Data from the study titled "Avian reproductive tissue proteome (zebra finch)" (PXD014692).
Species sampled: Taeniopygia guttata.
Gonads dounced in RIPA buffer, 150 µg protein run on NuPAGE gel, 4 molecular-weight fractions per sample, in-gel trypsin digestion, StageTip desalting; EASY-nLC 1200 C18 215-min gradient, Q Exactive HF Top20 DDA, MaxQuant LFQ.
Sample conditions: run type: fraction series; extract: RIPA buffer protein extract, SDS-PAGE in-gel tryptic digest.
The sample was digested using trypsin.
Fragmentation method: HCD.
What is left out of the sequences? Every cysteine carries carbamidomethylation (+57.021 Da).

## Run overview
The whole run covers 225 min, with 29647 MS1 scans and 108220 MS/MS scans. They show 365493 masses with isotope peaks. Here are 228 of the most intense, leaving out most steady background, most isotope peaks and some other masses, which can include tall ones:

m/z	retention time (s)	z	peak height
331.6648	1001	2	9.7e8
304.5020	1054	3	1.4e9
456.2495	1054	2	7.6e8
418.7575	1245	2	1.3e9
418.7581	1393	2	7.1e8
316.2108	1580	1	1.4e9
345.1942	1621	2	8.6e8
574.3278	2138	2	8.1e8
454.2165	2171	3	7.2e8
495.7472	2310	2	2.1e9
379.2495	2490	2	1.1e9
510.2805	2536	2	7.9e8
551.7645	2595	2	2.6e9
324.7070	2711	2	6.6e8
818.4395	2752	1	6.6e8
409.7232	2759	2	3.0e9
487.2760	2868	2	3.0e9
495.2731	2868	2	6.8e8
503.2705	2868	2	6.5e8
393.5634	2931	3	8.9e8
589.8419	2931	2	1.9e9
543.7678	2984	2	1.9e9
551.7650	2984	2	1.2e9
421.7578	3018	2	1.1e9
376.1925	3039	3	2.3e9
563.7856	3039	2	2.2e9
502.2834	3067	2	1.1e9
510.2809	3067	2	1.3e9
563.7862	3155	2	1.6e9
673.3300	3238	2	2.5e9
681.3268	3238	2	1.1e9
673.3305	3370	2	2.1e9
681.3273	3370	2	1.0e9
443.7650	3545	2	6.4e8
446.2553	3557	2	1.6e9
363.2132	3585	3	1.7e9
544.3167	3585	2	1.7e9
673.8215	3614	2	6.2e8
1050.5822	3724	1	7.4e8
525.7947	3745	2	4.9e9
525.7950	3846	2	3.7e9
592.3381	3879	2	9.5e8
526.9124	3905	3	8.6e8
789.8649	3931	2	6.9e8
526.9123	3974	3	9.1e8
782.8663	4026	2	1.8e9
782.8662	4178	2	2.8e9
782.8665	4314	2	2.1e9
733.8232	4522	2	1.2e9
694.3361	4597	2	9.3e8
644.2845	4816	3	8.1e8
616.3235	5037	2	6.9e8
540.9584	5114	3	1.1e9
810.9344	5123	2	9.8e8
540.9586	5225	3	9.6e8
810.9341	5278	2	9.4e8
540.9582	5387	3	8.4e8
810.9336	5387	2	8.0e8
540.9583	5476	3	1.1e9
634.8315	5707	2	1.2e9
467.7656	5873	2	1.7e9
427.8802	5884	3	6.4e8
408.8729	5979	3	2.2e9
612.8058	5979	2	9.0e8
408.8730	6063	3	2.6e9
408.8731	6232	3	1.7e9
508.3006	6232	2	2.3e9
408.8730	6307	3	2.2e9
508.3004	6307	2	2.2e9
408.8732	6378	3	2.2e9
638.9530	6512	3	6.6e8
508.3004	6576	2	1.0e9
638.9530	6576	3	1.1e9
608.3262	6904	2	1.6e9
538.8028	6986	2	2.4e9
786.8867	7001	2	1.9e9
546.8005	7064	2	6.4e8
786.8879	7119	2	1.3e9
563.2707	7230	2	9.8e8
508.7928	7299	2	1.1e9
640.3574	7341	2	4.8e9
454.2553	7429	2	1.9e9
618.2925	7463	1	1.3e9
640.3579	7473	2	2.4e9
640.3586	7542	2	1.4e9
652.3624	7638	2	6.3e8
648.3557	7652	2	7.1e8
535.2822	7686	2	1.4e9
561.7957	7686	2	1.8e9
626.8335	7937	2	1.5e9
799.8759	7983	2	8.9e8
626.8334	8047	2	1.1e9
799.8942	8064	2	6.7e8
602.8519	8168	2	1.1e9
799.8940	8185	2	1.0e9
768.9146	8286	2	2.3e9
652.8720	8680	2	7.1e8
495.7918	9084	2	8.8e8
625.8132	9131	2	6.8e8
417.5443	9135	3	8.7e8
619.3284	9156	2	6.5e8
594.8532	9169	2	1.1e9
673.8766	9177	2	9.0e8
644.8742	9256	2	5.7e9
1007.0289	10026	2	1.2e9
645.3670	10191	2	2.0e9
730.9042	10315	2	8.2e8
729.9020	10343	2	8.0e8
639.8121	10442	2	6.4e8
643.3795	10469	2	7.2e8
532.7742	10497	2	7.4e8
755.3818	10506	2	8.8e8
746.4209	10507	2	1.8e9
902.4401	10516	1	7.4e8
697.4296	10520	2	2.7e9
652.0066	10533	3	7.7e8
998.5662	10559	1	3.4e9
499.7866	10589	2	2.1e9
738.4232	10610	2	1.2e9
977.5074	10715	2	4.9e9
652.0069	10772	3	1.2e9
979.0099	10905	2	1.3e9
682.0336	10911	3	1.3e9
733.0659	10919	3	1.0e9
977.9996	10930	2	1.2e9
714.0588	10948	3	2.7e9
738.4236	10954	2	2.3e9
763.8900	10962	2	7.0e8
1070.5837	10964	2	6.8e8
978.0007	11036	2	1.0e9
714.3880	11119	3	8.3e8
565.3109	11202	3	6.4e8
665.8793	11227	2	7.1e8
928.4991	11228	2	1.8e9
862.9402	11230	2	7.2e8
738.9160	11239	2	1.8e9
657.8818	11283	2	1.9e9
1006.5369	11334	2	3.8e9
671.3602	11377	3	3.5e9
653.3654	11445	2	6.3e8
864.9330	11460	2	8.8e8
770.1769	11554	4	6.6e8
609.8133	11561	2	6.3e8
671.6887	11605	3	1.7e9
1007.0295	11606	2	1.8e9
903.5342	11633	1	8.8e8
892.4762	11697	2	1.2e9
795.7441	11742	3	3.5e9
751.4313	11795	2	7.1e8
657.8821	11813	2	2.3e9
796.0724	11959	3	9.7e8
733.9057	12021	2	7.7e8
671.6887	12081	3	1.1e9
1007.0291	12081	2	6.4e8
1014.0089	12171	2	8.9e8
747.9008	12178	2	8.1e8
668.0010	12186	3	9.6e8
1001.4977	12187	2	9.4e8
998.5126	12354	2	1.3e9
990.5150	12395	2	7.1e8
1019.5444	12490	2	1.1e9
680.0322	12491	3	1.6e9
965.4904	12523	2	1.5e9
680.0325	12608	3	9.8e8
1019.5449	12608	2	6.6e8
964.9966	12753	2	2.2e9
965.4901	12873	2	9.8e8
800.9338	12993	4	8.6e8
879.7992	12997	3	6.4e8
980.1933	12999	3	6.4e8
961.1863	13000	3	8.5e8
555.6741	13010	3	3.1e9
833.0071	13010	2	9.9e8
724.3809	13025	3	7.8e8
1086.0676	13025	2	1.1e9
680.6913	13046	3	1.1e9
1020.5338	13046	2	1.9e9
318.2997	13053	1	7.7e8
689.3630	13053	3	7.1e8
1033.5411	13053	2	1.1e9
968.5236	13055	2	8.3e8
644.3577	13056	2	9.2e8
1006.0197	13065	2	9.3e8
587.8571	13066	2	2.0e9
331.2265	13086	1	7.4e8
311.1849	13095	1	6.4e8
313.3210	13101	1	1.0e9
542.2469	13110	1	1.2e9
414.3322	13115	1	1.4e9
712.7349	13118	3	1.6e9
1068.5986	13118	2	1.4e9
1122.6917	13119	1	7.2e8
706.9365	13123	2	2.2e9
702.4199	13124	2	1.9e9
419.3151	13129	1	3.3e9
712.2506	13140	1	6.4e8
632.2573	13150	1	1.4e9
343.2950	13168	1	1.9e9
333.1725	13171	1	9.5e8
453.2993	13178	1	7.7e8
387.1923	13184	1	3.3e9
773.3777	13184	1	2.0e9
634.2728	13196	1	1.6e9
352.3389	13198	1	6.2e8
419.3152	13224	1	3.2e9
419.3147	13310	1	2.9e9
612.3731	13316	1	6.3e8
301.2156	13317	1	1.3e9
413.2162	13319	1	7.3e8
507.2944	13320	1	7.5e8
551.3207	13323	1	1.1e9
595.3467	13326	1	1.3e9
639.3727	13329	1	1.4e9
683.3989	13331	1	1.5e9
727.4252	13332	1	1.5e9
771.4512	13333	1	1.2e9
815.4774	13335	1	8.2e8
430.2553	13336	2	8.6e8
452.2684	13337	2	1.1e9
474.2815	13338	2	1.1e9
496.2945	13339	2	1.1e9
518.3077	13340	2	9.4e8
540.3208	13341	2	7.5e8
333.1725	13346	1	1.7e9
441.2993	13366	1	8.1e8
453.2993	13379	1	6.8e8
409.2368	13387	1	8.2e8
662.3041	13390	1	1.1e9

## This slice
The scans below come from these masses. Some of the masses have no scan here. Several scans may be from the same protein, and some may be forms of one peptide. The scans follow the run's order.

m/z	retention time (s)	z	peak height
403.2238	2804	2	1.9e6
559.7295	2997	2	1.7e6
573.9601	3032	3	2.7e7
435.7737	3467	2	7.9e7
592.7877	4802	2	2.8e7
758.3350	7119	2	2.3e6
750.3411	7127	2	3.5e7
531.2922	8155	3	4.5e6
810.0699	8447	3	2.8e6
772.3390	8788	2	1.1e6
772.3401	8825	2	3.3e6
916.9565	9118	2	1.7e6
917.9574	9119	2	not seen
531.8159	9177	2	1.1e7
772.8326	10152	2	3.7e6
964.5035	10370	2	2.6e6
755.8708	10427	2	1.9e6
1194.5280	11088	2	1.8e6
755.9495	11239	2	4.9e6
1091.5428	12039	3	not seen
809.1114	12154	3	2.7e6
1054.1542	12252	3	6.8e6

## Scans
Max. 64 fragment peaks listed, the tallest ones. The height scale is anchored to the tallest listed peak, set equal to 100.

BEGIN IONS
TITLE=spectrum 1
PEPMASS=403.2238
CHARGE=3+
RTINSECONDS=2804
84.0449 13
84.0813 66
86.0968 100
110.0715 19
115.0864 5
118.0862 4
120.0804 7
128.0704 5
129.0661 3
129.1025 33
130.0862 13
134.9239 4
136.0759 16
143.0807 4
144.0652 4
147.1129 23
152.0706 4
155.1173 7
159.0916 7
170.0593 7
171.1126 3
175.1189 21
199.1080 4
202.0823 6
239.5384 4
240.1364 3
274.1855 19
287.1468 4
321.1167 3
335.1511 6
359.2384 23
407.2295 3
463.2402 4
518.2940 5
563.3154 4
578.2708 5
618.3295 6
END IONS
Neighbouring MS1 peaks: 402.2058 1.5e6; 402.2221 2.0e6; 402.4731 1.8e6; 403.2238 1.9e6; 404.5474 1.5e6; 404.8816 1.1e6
Ranked matches: no reliable match

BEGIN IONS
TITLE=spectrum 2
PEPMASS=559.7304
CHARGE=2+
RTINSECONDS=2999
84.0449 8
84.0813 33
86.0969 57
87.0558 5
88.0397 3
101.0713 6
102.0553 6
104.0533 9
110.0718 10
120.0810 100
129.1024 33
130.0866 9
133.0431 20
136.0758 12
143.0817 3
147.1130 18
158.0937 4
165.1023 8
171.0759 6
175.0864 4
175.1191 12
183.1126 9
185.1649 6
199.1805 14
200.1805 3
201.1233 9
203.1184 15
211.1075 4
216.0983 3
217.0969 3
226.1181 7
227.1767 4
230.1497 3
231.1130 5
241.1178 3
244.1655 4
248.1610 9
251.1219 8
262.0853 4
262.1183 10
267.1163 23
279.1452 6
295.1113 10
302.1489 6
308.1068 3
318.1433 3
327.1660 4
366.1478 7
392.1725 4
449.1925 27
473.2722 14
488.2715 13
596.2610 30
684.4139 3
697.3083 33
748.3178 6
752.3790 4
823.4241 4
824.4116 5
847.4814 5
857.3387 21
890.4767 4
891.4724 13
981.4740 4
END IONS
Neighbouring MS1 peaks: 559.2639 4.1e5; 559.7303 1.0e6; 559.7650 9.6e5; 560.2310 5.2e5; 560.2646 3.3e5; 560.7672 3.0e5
Ranked matches:
- GGFCTFGGCR	high, 99%
Peaks accounted for: 87.06 a(2) | 120.08 imm(F) | 133.04 imm(C(cam)) | 158.09 y(1)-NH3 | 175.12 y(1) | 262.12 b(3) | 392.17 y(3) | 449.19 y(4) | 596.26 y(5) | 697.31 y(6) | 857.34 y(7)

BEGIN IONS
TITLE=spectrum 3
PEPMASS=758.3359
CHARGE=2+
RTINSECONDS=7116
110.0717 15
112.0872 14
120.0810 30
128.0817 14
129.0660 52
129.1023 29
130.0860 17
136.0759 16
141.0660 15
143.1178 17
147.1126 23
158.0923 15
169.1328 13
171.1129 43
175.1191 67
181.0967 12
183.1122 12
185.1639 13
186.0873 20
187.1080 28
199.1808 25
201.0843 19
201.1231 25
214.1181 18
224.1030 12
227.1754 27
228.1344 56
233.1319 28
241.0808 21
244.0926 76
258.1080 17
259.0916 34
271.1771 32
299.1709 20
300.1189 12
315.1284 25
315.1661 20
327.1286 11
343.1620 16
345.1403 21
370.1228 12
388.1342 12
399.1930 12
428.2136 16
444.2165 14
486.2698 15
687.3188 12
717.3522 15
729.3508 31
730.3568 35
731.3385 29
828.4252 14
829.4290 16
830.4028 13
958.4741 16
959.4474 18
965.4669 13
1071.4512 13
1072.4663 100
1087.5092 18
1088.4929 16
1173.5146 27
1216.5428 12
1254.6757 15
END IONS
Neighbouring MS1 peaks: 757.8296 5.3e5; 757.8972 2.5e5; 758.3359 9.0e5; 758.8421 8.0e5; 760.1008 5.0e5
Ranked matches:
- GADVTPCQW(ox)YFR	medium, 70%
Peaks accounted for: 112.09 imm(R-NH3) | 120.08 imm(F) | 129.07 b(2) | 136.08 imm(Y) | 158.09 y(1)-NH3 | 175.12 y(1) | 244.09 b(3) | 315.17 a(4) | 343.16 b(4) | 687.32 y(4) | 1072.47 y(7) | 1173.51 y(8)

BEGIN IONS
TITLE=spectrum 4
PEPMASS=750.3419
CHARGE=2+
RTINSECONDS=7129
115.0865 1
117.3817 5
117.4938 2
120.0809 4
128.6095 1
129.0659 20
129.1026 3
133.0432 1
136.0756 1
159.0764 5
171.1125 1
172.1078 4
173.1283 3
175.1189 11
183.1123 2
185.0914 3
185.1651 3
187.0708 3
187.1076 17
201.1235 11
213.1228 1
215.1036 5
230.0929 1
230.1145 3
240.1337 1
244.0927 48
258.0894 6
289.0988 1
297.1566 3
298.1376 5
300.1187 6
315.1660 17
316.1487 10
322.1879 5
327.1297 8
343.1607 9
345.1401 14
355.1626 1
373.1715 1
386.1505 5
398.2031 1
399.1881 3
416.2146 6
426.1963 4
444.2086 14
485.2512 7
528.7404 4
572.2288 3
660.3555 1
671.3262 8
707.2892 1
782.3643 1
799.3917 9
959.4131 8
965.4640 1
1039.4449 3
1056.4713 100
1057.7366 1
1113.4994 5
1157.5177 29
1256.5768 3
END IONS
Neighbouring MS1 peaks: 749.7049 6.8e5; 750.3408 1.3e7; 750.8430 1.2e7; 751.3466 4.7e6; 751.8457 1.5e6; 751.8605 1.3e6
Ranked matches:
- GADVTPCQWYFR	high, 99%
Peaks accounted for: 120.08 imm(F) | 129.07 b(2) | 133.04 imm(C(cam)) | 136.08 imm(Y) | 159.08 internal AD-CO | 173.13 internal VT-CO | 175.12 y(1) | 183.11 internal VT-H2O | 187.07 internal AD | 187.11 internal DV-CO | 201.12 internal VT | 215.10 internal DV | 244.09 b(3) | 258.09 internal PC | 289.10 internal CQ | 298.14 internal DVT-H2O | 315.17 a(4) | 316.15 internal DVT | 322.19 y(2) | 343.16 b(4) | 386.15 internal PCQ | 416.21 a(5) | 426.20 b(5)-H2O | 444.21 b(5) | 485.25 y(3) | 528.74 y(7)(2+) | 572.23 internal PCQW | 671.33 y(4) | 782.36 y(5)-NH3 | 799.39 y(5) | 959.41 y(6) | 1039.44 y(7)-NH3 | 1056.47 y(7) | 1157.52 y(8) | 1256.58 y(9)

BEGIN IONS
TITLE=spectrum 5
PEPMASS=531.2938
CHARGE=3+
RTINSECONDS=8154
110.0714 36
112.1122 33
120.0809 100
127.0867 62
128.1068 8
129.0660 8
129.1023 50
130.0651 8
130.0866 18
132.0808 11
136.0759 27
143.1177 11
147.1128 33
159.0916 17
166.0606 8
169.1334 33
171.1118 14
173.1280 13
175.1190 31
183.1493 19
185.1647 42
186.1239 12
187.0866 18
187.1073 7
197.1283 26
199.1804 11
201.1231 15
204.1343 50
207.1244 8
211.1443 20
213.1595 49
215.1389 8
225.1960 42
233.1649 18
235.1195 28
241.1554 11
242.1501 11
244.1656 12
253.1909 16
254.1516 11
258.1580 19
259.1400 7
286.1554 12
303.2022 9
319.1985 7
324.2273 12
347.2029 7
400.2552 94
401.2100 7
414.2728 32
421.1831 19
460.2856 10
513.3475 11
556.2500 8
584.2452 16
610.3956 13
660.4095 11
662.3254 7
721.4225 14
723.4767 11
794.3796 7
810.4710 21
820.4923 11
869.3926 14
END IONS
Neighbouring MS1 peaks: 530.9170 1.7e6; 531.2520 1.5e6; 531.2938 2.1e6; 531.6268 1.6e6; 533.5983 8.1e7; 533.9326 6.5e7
Ranked matches:
- VWPHADYPLIPVGK	high, 98%
Peaks accounted for: 110.07 imm(H) | 129.10 y(1)-H2O | 130.09 y(1)-NH3 | 136.08 imm(Y) | 147.11 y(1) | 159.09 imm(W) | 186.12 y(2)-H2O | 187.11 y(2)-NH3 | 204.13 y(2) | 254.15 internal PVG | 258.16 a(2) | 286.16 b(2) | 303.20 y(3) | 324.23 internal PLI | 400.26 y(4) | 421.18 internal PHAD | 584.25 internal PHADY | 723.48 y(7) | 869.39 b(7)

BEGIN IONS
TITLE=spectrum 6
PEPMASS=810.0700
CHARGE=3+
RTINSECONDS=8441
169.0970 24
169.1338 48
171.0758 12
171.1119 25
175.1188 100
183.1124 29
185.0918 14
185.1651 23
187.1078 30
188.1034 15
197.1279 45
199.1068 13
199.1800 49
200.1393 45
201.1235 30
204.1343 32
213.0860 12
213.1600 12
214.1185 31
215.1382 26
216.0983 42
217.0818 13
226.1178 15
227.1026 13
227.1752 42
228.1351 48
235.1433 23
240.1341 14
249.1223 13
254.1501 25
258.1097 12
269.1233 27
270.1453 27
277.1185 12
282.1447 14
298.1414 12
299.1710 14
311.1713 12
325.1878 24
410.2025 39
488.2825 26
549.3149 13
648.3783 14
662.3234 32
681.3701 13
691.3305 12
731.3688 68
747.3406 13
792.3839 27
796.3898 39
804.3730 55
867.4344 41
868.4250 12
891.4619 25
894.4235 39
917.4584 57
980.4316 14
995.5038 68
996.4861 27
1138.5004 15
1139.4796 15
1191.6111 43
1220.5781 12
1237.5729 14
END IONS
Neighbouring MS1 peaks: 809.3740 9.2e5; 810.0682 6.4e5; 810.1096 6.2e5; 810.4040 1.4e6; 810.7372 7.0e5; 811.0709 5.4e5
Ranked matches:
- IEDGHLNNSLGSPVQADVYFPR	fairly high, 90%
Peaks accounted for: 175.12 y(1) | 215.14 a(2) | 299.17 internal VQA | 325.19 internal PVQ | 681.37 y(5) | 796.39 y(6) | 867.43 y(7) | 980.43 b(9) | 995.50 y(8) | 996.49 b(19)-H2O(2+) | 1191.61 y(10) | 1237.57 b(12)

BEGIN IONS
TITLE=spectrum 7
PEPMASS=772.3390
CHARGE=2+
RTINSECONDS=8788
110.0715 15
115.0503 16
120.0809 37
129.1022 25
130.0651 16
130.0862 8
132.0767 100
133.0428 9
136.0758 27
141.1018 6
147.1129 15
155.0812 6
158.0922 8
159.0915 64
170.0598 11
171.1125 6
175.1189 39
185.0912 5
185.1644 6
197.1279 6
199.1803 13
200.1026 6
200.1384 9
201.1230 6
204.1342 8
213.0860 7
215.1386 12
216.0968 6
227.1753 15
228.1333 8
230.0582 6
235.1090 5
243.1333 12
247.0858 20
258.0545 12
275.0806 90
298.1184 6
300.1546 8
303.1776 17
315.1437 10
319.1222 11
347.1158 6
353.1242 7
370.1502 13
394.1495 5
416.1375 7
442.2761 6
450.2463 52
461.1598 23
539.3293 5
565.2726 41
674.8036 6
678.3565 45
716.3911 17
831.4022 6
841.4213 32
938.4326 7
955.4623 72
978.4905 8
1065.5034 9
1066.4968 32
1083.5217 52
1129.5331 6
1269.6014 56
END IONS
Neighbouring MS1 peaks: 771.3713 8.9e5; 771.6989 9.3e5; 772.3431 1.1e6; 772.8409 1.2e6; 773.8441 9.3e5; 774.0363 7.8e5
Ranked matches:
- NCWQNYLDFQR	high, 99%
Peaks accounted for: 120.08 imm(F) | 133.04 imm(C(cam)) | 136.08 imm(Y) | 158.09 y(1)-NH3 | 159.09 imm(W) | 175.12 y(1) | 247.09 a(2) | 258.05 b(2)-NH3 | 275.08 b(2) | 303.18 y(2) | 315.14 internal WQ | 319.12 internal CW-CO | 347.12 internal CW | 450.25 y(3) | 461.16 b(3) | 565.27 y(4) | 678.36 y(5) | 841.42 y(6) | 938.43 y(7)-NH3 | 955.46 y(7) | 1065.50 y(8)-H2O | 1066.50 y(8)-NH3 | 1083.52 y(8) | 1269.60 y(9)

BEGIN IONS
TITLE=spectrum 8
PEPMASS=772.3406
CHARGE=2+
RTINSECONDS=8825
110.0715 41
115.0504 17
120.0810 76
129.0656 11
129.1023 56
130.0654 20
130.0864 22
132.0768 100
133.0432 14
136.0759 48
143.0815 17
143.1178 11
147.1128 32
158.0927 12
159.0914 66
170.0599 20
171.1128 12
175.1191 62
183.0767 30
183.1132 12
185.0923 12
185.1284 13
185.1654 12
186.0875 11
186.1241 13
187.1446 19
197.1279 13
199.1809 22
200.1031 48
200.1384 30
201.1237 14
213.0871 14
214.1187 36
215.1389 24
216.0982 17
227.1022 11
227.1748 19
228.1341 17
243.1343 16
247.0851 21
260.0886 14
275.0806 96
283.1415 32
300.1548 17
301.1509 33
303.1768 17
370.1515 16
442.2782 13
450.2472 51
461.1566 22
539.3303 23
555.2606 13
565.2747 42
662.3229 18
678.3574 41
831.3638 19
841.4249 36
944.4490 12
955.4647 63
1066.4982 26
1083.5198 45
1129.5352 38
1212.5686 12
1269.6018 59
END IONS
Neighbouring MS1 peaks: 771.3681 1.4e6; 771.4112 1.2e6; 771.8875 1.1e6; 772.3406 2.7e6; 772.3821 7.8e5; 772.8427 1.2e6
Same precursor as scan 7. Recurring here: that scan's y(2), y(3), y(4), y(5), y(6), y(7), y(8) and y(9).
Ranked matches:
- NCWQNYLDFQR	high, 99%
Peaks accounted for: 120.08 imm(F) | 133.04 imm(C(cam)) | 136.08 imm(Y) | 158.09 y(1)-NH3 | 159.09 imm(W) | 175.12 y(1) | 247.09 a(2) | 275.08 b(2) | 303.18 y(2) | 450.25 y(3) | 461.16 b(3) | 565.27 y(4) | 678.36 y(5) | 841.42 y(6) | 955.46 y(7) | 1066.50 y(8)-NH3 | 1083.52 y(8) | 1269.60 y(9)

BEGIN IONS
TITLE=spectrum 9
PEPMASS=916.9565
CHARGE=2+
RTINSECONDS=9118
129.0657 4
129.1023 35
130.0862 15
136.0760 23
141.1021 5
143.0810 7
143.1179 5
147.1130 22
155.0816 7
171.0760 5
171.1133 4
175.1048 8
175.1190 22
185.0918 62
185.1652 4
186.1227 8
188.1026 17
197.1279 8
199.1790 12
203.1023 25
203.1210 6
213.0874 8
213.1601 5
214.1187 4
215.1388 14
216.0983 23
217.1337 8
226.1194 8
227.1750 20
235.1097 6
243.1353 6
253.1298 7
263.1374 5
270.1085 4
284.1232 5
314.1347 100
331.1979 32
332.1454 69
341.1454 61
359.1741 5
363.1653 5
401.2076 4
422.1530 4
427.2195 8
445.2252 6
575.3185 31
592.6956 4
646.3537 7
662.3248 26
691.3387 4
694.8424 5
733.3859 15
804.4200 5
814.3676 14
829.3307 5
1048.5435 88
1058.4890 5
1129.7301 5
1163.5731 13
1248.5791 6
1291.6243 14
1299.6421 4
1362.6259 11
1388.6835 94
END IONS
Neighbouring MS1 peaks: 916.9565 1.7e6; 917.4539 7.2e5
Ranked matches:
- TTELPGADPFASAPFPSK	high, 99%
Peaks accounted for: 129.07 internal GA | 129.10 y(1)-H2O | 130.09 y(1)-NH3 | 147.11 y(1) | 155.08 internal PG | 175.10 a(2) | 185.09 b(2)-H2O | 203.10 b(2) | 213.09 internal DP | 215.14 internal EL-CO | 226.12 internal PGA | 243.14 internal EL | 284.12 internal ADP | 314.13 b(3)-H2O | 331.20 y(3) | 332.15 b(3) | 341.15 internal PGAD | 427.22 b(4)-H2O | 445.23 b(4) | 575.32 y(5) | 646.35 y(6) | 694.84 y(14)(2+) | 733.39 y(7) | 804.42 y(8) | 1048.54 y(10) | 1163.57 y(11) | 1291.62 y(13) | 1388.68 y(14)

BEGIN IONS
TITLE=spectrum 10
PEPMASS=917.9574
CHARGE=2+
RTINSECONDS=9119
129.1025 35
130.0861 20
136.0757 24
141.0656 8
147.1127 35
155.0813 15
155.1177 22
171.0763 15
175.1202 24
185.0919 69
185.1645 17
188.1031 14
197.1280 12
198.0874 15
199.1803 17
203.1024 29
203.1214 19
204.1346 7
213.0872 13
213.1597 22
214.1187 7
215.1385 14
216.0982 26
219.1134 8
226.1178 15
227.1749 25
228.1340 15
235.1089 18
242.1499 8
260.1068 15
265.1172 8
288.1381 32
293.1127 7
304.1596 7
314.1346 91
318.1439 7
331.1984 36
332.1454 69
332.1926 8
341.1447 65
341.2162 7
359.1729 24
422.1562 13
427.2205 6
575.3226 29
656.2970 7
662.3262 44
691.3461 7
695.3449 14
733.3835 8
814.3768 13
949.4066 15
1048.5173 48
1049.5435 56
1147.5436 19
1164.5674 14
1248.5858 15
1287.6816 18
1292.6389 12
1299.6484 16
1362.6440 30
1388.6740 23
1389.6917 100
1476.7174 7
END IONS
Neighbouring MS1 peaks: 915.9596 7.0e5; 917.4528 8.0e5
Ranked matches:
- TTELPGADPFASAPFPSK with an M+2 precursor	fairly high, 85%
Peaks accounted for: 129.10 y(1)-H2O | 130.09 y(1)-NH3 | 147.11 y(1) | 185.09 b(2)-H2O | 203.10 b(2) | 226.12 internal PGA | 314.13 b(3)-H2O | 331.20 y(3) | 332.15 b(3) | 341.14 internal PGAD | 427.22 b(4)-H2O | 575.32 y(5) | 733.38 y(7) | 1388.67 y(14)

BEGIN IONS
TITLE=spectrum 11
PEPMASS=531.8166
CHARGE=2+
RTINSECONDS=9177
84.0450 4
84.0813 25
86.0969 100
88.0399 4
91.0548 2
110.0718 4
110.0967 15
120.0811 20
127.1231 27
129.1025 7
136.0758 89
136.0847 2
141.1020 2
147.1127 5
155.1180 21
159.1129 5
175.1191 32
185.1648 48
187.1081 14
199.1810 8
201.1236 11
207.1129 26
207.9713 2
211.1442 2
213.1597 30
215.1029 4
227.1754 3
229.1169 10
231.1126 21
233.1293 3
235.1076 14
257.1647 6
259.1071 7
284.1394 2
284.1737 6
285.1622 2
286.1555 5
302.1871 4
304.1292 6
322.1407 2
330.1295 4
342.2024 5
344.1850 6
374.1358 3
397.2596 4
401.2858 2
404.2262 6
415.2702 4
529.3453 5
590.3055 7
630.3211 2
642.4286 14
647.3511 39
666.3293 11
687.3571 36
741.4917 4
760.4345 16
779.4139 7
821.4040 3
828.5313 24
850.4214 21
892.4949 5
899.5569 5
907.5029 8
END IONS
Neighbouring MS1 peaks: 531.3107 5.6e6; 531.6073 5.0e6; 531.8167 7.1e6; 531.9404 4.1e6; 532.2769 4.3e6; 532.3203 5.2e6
Ranked matches:
- YASVLQLLR	high, 99%
Peaks accounted for: 84.05 imm(Q-NH3) | 86.10 imm(L/I) | 136.08 imm(Y) | 175.12 y(1) | 207.11 a(2) | 235.11 b(2) | 304.13 b(3)-H2O | 322.14 b(3) | 401.29 y(3) | 529.35 y(4) | 642.43 y(5) | 741.49 y(6) | 828.53 y(7) | 899.56 y(8)

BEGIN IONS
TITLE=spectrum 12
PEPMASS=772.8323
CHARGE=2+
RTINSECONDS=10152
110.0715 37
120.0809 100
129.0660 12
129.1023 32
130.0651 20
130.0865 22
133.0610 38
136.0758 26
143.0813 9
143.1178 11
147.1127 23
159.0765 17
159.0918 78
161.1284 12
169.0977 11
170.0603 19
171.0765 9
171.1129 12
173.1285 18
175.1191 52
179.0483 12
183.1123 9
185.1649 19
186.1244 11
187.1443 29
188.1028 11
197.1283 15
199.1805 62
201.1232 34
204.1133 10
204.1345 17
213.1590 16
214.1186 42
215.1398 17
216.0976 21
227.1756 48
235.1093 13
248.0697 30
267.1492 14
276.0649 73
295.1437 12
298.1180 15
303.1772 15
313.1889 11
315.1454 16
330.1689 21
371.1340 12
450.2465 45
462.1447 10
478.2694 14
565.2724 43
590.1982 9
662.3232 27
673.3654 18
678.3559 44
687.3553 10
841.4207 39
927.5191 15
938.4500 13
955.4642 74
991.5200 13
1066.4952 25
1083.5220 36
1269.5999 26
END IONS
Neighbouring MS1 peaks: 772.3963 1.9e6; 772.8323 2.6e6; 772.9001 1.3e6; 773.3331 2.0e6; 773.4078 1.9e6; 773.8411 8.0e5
Compared with scan 8, the neutral mass is about 0.98 Da heavier. The peaks in common include scan 8's y(2), y(3), y(4), y(5), y(6), y(7), y(8) and y(9). Shifted by that mass: that scan's b(2) to 276.06, b(3) to 462.14.
Ranked matches:
- N(deam)CWQNYLDFQR	high, 99%
Peaks accounted for: 120.08 imm(F) | 136.08 imm(Y) | 159.09 imm(W) | 175.12 y(1) | 248.07 a(2) | 276.06 b(2) | 303.18 y(2) | 315.15 internal WQ | 450.25 y(3) | 462.14 b(3) | 565.27 y(4) | 590.20 b(4) | 678.36 y(5) | 841.42 y(6) | 955.46 y(7) | 1066.50 y(8)-NH3 | 1083.52 y(8) | 1269.60 y(9)

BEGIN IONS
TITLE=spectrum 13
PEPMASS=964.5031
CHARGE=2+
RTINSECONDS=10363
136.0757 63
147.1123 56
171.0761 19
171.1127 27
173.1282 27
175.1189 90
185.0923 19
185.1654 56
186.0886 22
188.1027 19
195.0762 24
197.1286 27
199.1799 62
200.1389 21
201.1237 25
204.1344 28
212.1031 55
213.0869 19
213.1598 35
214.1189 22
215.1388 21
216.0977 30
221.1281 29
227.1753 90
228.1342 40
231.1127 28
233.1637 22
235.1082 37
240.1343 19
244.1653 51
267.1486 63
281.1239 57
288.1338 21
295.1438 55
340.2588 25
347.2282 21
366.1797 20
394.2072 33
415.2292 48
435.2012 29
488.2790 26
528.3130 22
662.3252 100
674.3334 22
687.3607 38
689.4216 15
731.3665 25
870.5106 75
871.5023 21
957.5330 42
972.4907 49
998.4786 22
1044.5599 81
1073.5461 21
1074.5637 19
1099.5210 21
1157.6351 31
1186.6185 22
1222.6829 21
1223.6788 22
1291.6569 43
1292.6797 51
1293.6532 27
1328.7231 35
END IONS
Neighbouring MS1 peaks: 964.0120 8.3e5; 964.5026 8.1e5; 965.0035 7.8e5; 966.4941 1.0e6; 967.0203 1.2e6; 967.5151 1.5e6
Ranked matches:
- FFASFGNLSSATAVLGNPK	medium, 75%
Peaks accounted for: 147.11 y(1) | 244.17 y(2) | 267.15 a(2) | 295.14 b(2) | 366.18 b(3) | 415.23 y(4) | 435.20 b(4)-H2O | 528.31 y(5) | 870.51 y(9) | 957.53 y(10) | 1044.56 y(11) | 1328.72 y(14)

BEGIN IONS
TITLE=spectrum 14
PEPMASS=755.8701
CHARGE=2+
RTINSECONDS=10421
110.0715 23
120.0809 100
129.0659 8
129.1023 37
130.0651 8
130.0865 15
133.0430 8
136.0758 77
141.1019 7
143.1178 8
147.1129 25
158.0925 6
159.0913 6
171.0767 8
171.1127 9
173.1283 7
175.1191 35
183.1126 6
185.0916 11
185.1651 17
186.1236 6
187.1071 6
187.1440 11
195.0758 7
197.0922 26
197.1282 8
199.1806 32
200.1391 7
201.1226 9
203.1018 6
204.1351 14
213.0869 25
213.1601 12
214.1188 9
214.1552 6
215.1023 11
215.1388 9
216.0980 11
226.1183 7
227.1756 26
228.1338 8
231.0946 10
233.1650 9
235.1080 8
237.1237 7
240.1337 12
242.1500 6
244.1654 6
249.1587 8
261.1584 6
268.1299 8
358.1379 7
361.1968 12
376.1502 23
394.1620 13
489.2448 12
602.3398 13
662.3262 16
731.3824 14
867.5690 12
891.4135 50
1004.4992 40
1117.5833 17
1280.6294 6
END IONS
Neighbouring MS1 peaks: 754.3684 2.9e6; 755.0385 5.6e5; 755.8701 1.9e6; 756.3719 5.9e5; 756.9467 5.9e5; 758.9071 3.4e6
Ranked matches:
- ETYLLCELQWR	high, 99%
Peaks accounted for: 133.04 imm(C(cam)) | 136.08 imm(Y) | 158.09 y(1)-NH3 | 159.09 imm(W) | 175.12 y(1) | 203.10 a(2) | 213.09 b(2)-H2O | 231.09 b(2) | 361.20 y(2) | 376.15 b(3)-H2O | 394.16 b(3) | 602.34 y(4) | 731.38 y(5) | 891.41 y(6) | 1004.50 y(7) | 1117.58 y(8) | 1280.63 y(9)

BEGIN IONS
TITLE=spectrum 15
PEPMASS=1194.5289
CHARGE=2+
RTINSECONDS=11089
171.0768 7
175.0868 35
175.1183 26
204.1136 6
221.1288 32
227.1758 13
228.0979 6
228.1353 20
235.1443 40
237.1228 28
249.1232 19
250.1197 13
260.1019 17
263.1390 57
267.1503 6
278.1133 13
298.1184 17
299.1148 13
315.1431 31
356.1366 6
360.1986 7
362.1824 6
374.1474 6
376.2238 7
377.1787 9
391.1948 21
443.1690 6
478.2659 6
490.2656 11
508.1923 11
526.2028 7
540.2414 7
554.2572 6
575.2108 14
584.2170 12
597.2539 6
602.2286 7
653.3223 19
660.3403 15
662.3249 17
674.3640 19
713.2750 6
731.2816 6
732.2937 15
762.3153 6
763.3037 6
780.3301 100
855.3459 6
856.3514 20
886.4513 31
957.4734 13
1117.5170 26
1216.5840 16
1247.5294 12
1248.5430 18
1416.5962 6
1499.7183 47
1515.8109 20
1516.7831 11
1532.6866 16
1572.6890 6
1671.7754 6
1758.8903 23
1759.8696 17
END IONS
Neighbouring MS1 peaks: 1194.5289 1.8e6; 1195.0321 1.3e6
Ranked matches:
- WQWDTGDPWVCAPDGVLEEK	fairly high, 90%
Peaks accounted for: 298.12 b(2)-NH3 | 315.14 b(2) | 674.36 y(6) | 886.45 y(8) | 957.47 y(9) | 1117.52 y(10) | 1216.58 y(11) | 1499.72 y(13) | 1671.78 y(15)

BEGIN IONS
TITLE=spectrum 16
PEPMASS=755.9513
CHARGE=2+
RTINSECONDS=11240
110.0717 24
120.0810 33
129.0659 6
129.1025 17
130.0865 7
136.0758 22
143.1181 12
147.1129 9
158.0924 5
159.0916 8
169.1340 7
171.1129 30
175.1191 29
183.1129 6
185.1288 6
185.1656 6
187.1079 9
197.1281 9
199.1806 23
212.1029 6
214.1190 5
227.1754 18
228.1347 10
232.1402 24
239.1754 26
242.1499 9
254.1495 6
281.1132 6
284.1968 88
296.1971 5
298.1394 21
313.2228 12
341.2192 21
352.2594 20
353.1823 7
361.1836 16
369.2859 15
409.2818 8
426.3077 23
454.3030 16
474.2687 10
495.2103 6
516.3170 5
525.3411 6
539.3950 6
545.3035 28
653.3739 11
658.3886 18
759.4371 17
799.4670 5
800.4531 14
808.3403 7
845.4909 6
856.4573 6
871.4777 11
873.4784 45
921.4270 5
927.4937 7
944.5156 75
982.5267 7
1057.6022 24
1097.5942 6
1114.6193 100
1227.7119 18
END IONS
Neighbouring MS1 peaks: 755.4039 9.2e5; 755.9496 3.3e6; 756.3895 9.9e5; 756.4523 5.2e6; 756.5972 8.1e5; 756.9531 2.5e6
Ranked matches:
- LGLLGLANTIAIEGR	high, 99%
Peaks accounted for: 143.12 a(2) | 158.09 y(1)-NH3 | 171.11 b(2) | 175.12 y(1) | 185.13 internal LA | 199.18 internal LL-CO | 227.18 internal LL | 232.14 y(2) | 242.15 internal GLA | 284.20 b(3) | 341.22 internal GLLG | 361.18 y(3) | 426.31 a(5) | 454.30 b(5) | 474.27 y(4) | 545.30 y(5) | 658.39 y(6) | 759.44 y(7) | 856.46 y(8)-NH3 | 873.48 y(8) | 927.49 y(9)-NH3 | 944.52 y(9) | 1057.60 y(10) | 1097.59 y(11)-NH3 | 1114.62 y(11) | 1227.71 y(12)

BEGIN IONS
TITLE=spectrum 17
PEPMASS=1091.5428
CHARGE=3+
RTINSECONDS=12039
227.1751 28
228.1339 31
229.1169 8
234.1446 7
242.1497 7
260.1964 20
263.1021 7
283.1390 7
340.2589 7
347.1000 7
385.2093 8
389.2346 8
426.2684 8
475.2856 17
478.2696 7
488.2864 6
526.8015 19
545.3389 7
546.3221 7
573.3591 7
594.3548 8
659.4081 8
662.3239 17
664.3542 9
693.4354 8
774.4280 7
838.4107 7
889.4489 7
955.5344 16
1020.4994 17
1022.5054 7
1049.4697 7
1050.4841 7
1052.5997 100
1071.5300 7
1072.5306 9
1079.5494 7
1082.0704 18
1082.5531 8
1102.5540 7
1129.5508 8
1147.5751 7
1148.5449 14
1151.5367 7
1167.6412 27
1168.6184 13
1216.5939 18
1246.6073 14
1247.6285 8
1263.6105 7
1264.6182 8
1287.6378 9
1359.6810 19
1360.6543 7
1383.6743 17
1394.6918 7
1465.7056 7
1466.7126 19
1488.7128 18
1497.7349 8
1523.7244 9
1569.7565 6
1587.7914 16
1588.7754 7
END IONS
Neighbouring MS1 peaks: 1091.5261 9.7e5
Ranked matches:
- GIVDLNPESFGISLTCGESEDPPADVAIELK	fairly high, 90%
Peaks accounted for: 260.20 y(2) | 347.10 internal CGE | 385.21 b(4) | 389.23 y(3) | 478.27 y(9)(2+) | 526.80 y(10)(2+) | 573.36 y(5) | 955.53 y(9) | 1052.60 y(10) | 1072.53 b(10) | 1129.55 b(11) | 1167.64 y(11) | 1383.67 y(13) | 1569.76 y(15)

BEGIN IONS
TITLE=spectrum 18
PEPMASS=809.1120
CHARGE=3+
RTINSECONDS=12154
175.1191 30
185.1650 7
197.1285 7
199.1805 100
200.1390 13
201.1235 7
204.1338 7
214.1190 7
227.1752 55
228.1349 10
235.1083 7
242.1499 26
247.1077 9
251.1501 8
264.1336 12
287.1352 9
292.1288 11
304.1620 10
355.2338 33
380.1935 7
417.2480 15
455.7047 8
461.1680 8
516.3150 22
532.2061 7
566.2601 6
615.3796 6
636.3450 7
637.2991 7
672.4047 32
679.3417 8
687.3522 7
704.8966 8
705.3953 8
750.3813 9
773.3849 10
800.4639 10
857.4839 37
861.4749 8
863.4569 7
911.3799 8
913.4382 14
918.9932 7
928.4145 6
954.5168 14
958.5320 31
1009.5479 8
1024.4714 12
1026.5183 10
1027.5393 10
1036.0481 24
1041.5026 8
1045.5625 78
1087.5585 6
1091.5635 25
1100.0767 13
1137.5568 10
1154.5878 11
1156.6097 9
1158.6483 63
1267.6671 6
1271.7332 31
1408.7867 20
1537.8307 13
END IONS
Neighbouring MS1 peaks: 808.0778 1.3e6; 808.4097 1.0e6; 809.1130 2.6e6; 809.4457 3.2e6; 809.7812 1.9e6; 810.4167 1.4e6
Ranked matches:
- ILQYADALEHLLSTGQGVVLER	high, 99%
Peaks accounted for: 175.12 y(1) | 199.18 a(2) | 201.12 internal LS | 227.18 b(2) | 235.11 internal YA | 242.15 internal LQ | 251.15 internal HL | 264.13 internal QY-CO | 287.14 y(2)-NH3 | 292.13 internal QY | 304.16 y(2) | 355.23 b(3) | 380.19 internal LEH | 417.25 y(3) | 516.32 y(4) | 615.38 y(5) | 672.40 y(6) | 704.90 y(13)(2+) | 705.40 y(13)(2+) iso1 | 800.46 y(7) | 857.48 y(8) | 861.47 y(16)(2+) | 918.99 y(17)(2+) | 954.52 y(18)(2+) | 958.53 y(9) | 1036.05 y(19)(2+) | 1045.56 y(10) | 1091.56 y(20)-NH3(2+) | 1100.08 y(20)(2+) | 1137.56 b(10)-NH3 | 1154.59 b(10) | 1156.61 y(21)(2+) | 1158.65 y(11) | 1267.67 b(11) | 1271.73 y(12) | 1408.79 y(13) | 1537.83 y(14)

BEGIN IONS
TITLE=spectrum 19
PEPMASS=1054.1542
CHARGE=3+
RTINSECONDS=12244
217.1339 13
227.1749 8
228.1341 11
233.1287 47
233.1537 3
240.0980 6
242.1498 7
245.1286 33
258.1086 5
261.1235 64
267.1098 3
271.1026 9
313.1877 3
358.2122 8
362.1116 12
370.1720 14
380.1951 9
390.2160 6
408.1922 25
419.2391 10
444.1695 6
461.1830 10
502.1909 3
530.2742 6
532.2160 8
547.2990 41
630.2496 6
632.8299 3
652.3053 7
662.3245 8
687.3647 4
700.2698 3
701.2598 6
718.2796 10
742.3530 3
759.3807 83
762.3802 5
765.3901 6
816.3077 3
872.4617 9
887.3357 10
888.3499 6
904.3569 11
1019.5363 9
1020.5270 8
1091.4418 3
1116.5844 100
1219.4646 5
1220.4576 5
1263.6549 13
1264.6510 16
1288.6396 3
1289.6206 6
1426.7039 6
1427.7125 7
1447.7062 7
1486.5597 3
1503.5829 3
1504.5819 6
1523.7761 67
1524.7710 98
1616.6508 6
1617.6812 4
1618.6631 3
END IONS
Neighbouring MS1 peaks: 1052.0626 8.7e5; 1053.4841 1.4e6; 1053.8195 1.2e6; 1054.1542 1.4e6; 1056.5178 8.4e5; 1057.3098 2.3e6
Ranked matches:
- NSCVAGEWGEEQSSIPYFPFIPDQPFR with an M+3 precursor	high, 99%
Peaks accounted for: 217.13 internal FP-CO | 228.13 internal VAG | 233.13 internal PY-CO | 240.10 internal EQ-H2O | 245.13 internal FP | 258.11 internal EQ | 261.12 internal PY | 358.21 internal PFI | 362.11 b(3) | 380.20 y(6)(2+) | 408.19 internal PYF | 419.24 y(3) | 444.17 internal GEEQ | 461.18 b(4) | 502.19 internal EWGE | 530.27 y(4)-NH3 | 532.22 b(5) | 547.30 y(4) | 662.32 y(5) | 700.27 b(7)-H2O | 701.26 b(7)-NH3 | 718.28 b(7) | 742.35 y(6)-NH3 | 759.38 y(6) | 762.38 y(12)(2+) | 872.46 y(7) | 887.34 b(8)-NH3 | 904.36 b(8) | 1019.54 y(8) | 1116.58 y(9) | 1219.46 b(11) | 1220.46 b(11) iso1 | 1263.65 y(10) | 1264.65 y(10) iso1 | 1426.70 y(11) | 1427.71 y(11) iso1 | 1503.58 b(14)-H2O | 1504.58 b(14)-NH3 | 1523.78 y(12) | 1524.77 y(12) iso1 | 1616.65 b(15)-H2O

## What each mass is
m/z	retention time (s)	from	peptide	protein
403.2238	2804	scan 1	unlabelled	-
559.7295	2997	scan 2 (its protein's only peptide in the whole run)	GGFCTFGGCR	Beta-defensin-like domain-containing protein (A0A674HMA6) (rests on one peptide)
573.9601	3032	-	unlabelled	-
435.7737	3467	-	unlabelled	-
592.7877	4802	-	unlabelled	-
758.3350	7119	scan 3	GADVTPCQW(ox)YFR (uncertain)	Cytochrome c oxidase subunit 6B1 (A0A674HSR2), if the peptide is right
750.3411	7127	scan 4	GADVTPCQWYFR	Cytochrome c oxidase subunit 6B1 (A0A674HSR2)
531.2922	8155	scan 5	VWPHADYPLIPVGK	CAT
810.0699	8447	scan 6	IEDGHLNNSLGSPVQADVYFPR	LGALSL
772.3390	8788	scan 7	NCWQNYLDFQR	Cytochrome c oxidase subunit 6B1 (A0A674HSR2)
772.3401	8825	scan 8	NCWQNYLDFQR	Cytochrome c oxidase subunit 6B1 (A0A674HSR2)
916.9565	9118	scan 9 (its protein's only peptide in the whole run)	TTELPGADPFASAPFPSK	BMP-2-inducible protein kinase C-terminal domain-containing protein (H0Z077) (rests on one peptide)
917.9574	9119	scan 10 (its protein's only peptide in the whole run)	TTELPGADPFASAPFPSK with an M+2 precursor	BMP-2-inducible protein kinase C-terminal domain-containing protein (H0Z077) (rests on one peptide)
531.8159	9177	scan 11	YASVLQLLR	SGSH
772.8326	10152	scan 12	N(deam)CWQNYLDFQR	Cytochrome c oxidase subunit 6B1 (A0A674HSR2)
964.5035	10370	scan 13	FFASFGNLSSATAVLGNPK (uncertain)	-
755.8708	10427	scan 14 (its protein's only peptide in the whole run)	ETYLLCELQWR	CMP/dCMP-type deaminase domain-containing protein (A0A674HKD5) (rests on one peptide)
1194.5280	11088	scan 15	WQWDTGDPWVCAPDGVLEEK	SGSH
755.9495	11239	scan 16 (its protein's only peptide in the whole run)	LGLLGLANTIAIEGR	HSD17B4 (rests on one peptide)
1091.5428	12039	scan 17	GIVDLNPESFGISLTCGESEDPPADVAIELK	LGALSL
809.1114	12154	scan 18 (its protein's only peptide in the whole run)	ILQYADALEHLLSTGQGVVLER	NDUFA10 (rests on one peptide)
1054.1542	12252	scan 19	NSCVAGEWGEEQSSIPYFPFIPDQPFR with an M+3 precursor	LGALSL

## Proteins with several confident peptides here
- Scans 4, 7, 8 and 12: 2 peptides of Cytochrome c oxidase subunit 6B1 (LOC115492946, A0A674HSR2). These scans cover residues 29-39 and 48-59 of its 111 residues. Scan 3 may belong here too.
- Scans 6, 17 and 19: 3 peptides of Galectin (LGALSL, A0A674H9T4). These scans cover residues 13-34, 57-87 and 98-124 of its 169 residues.
- Scans 11 and 15: 2 peptides of N-sulfoglucosamine sulfohydrolase (SGSH, H0YY18). These scans cover residues 457-465 and 471-490 of its 502 residues.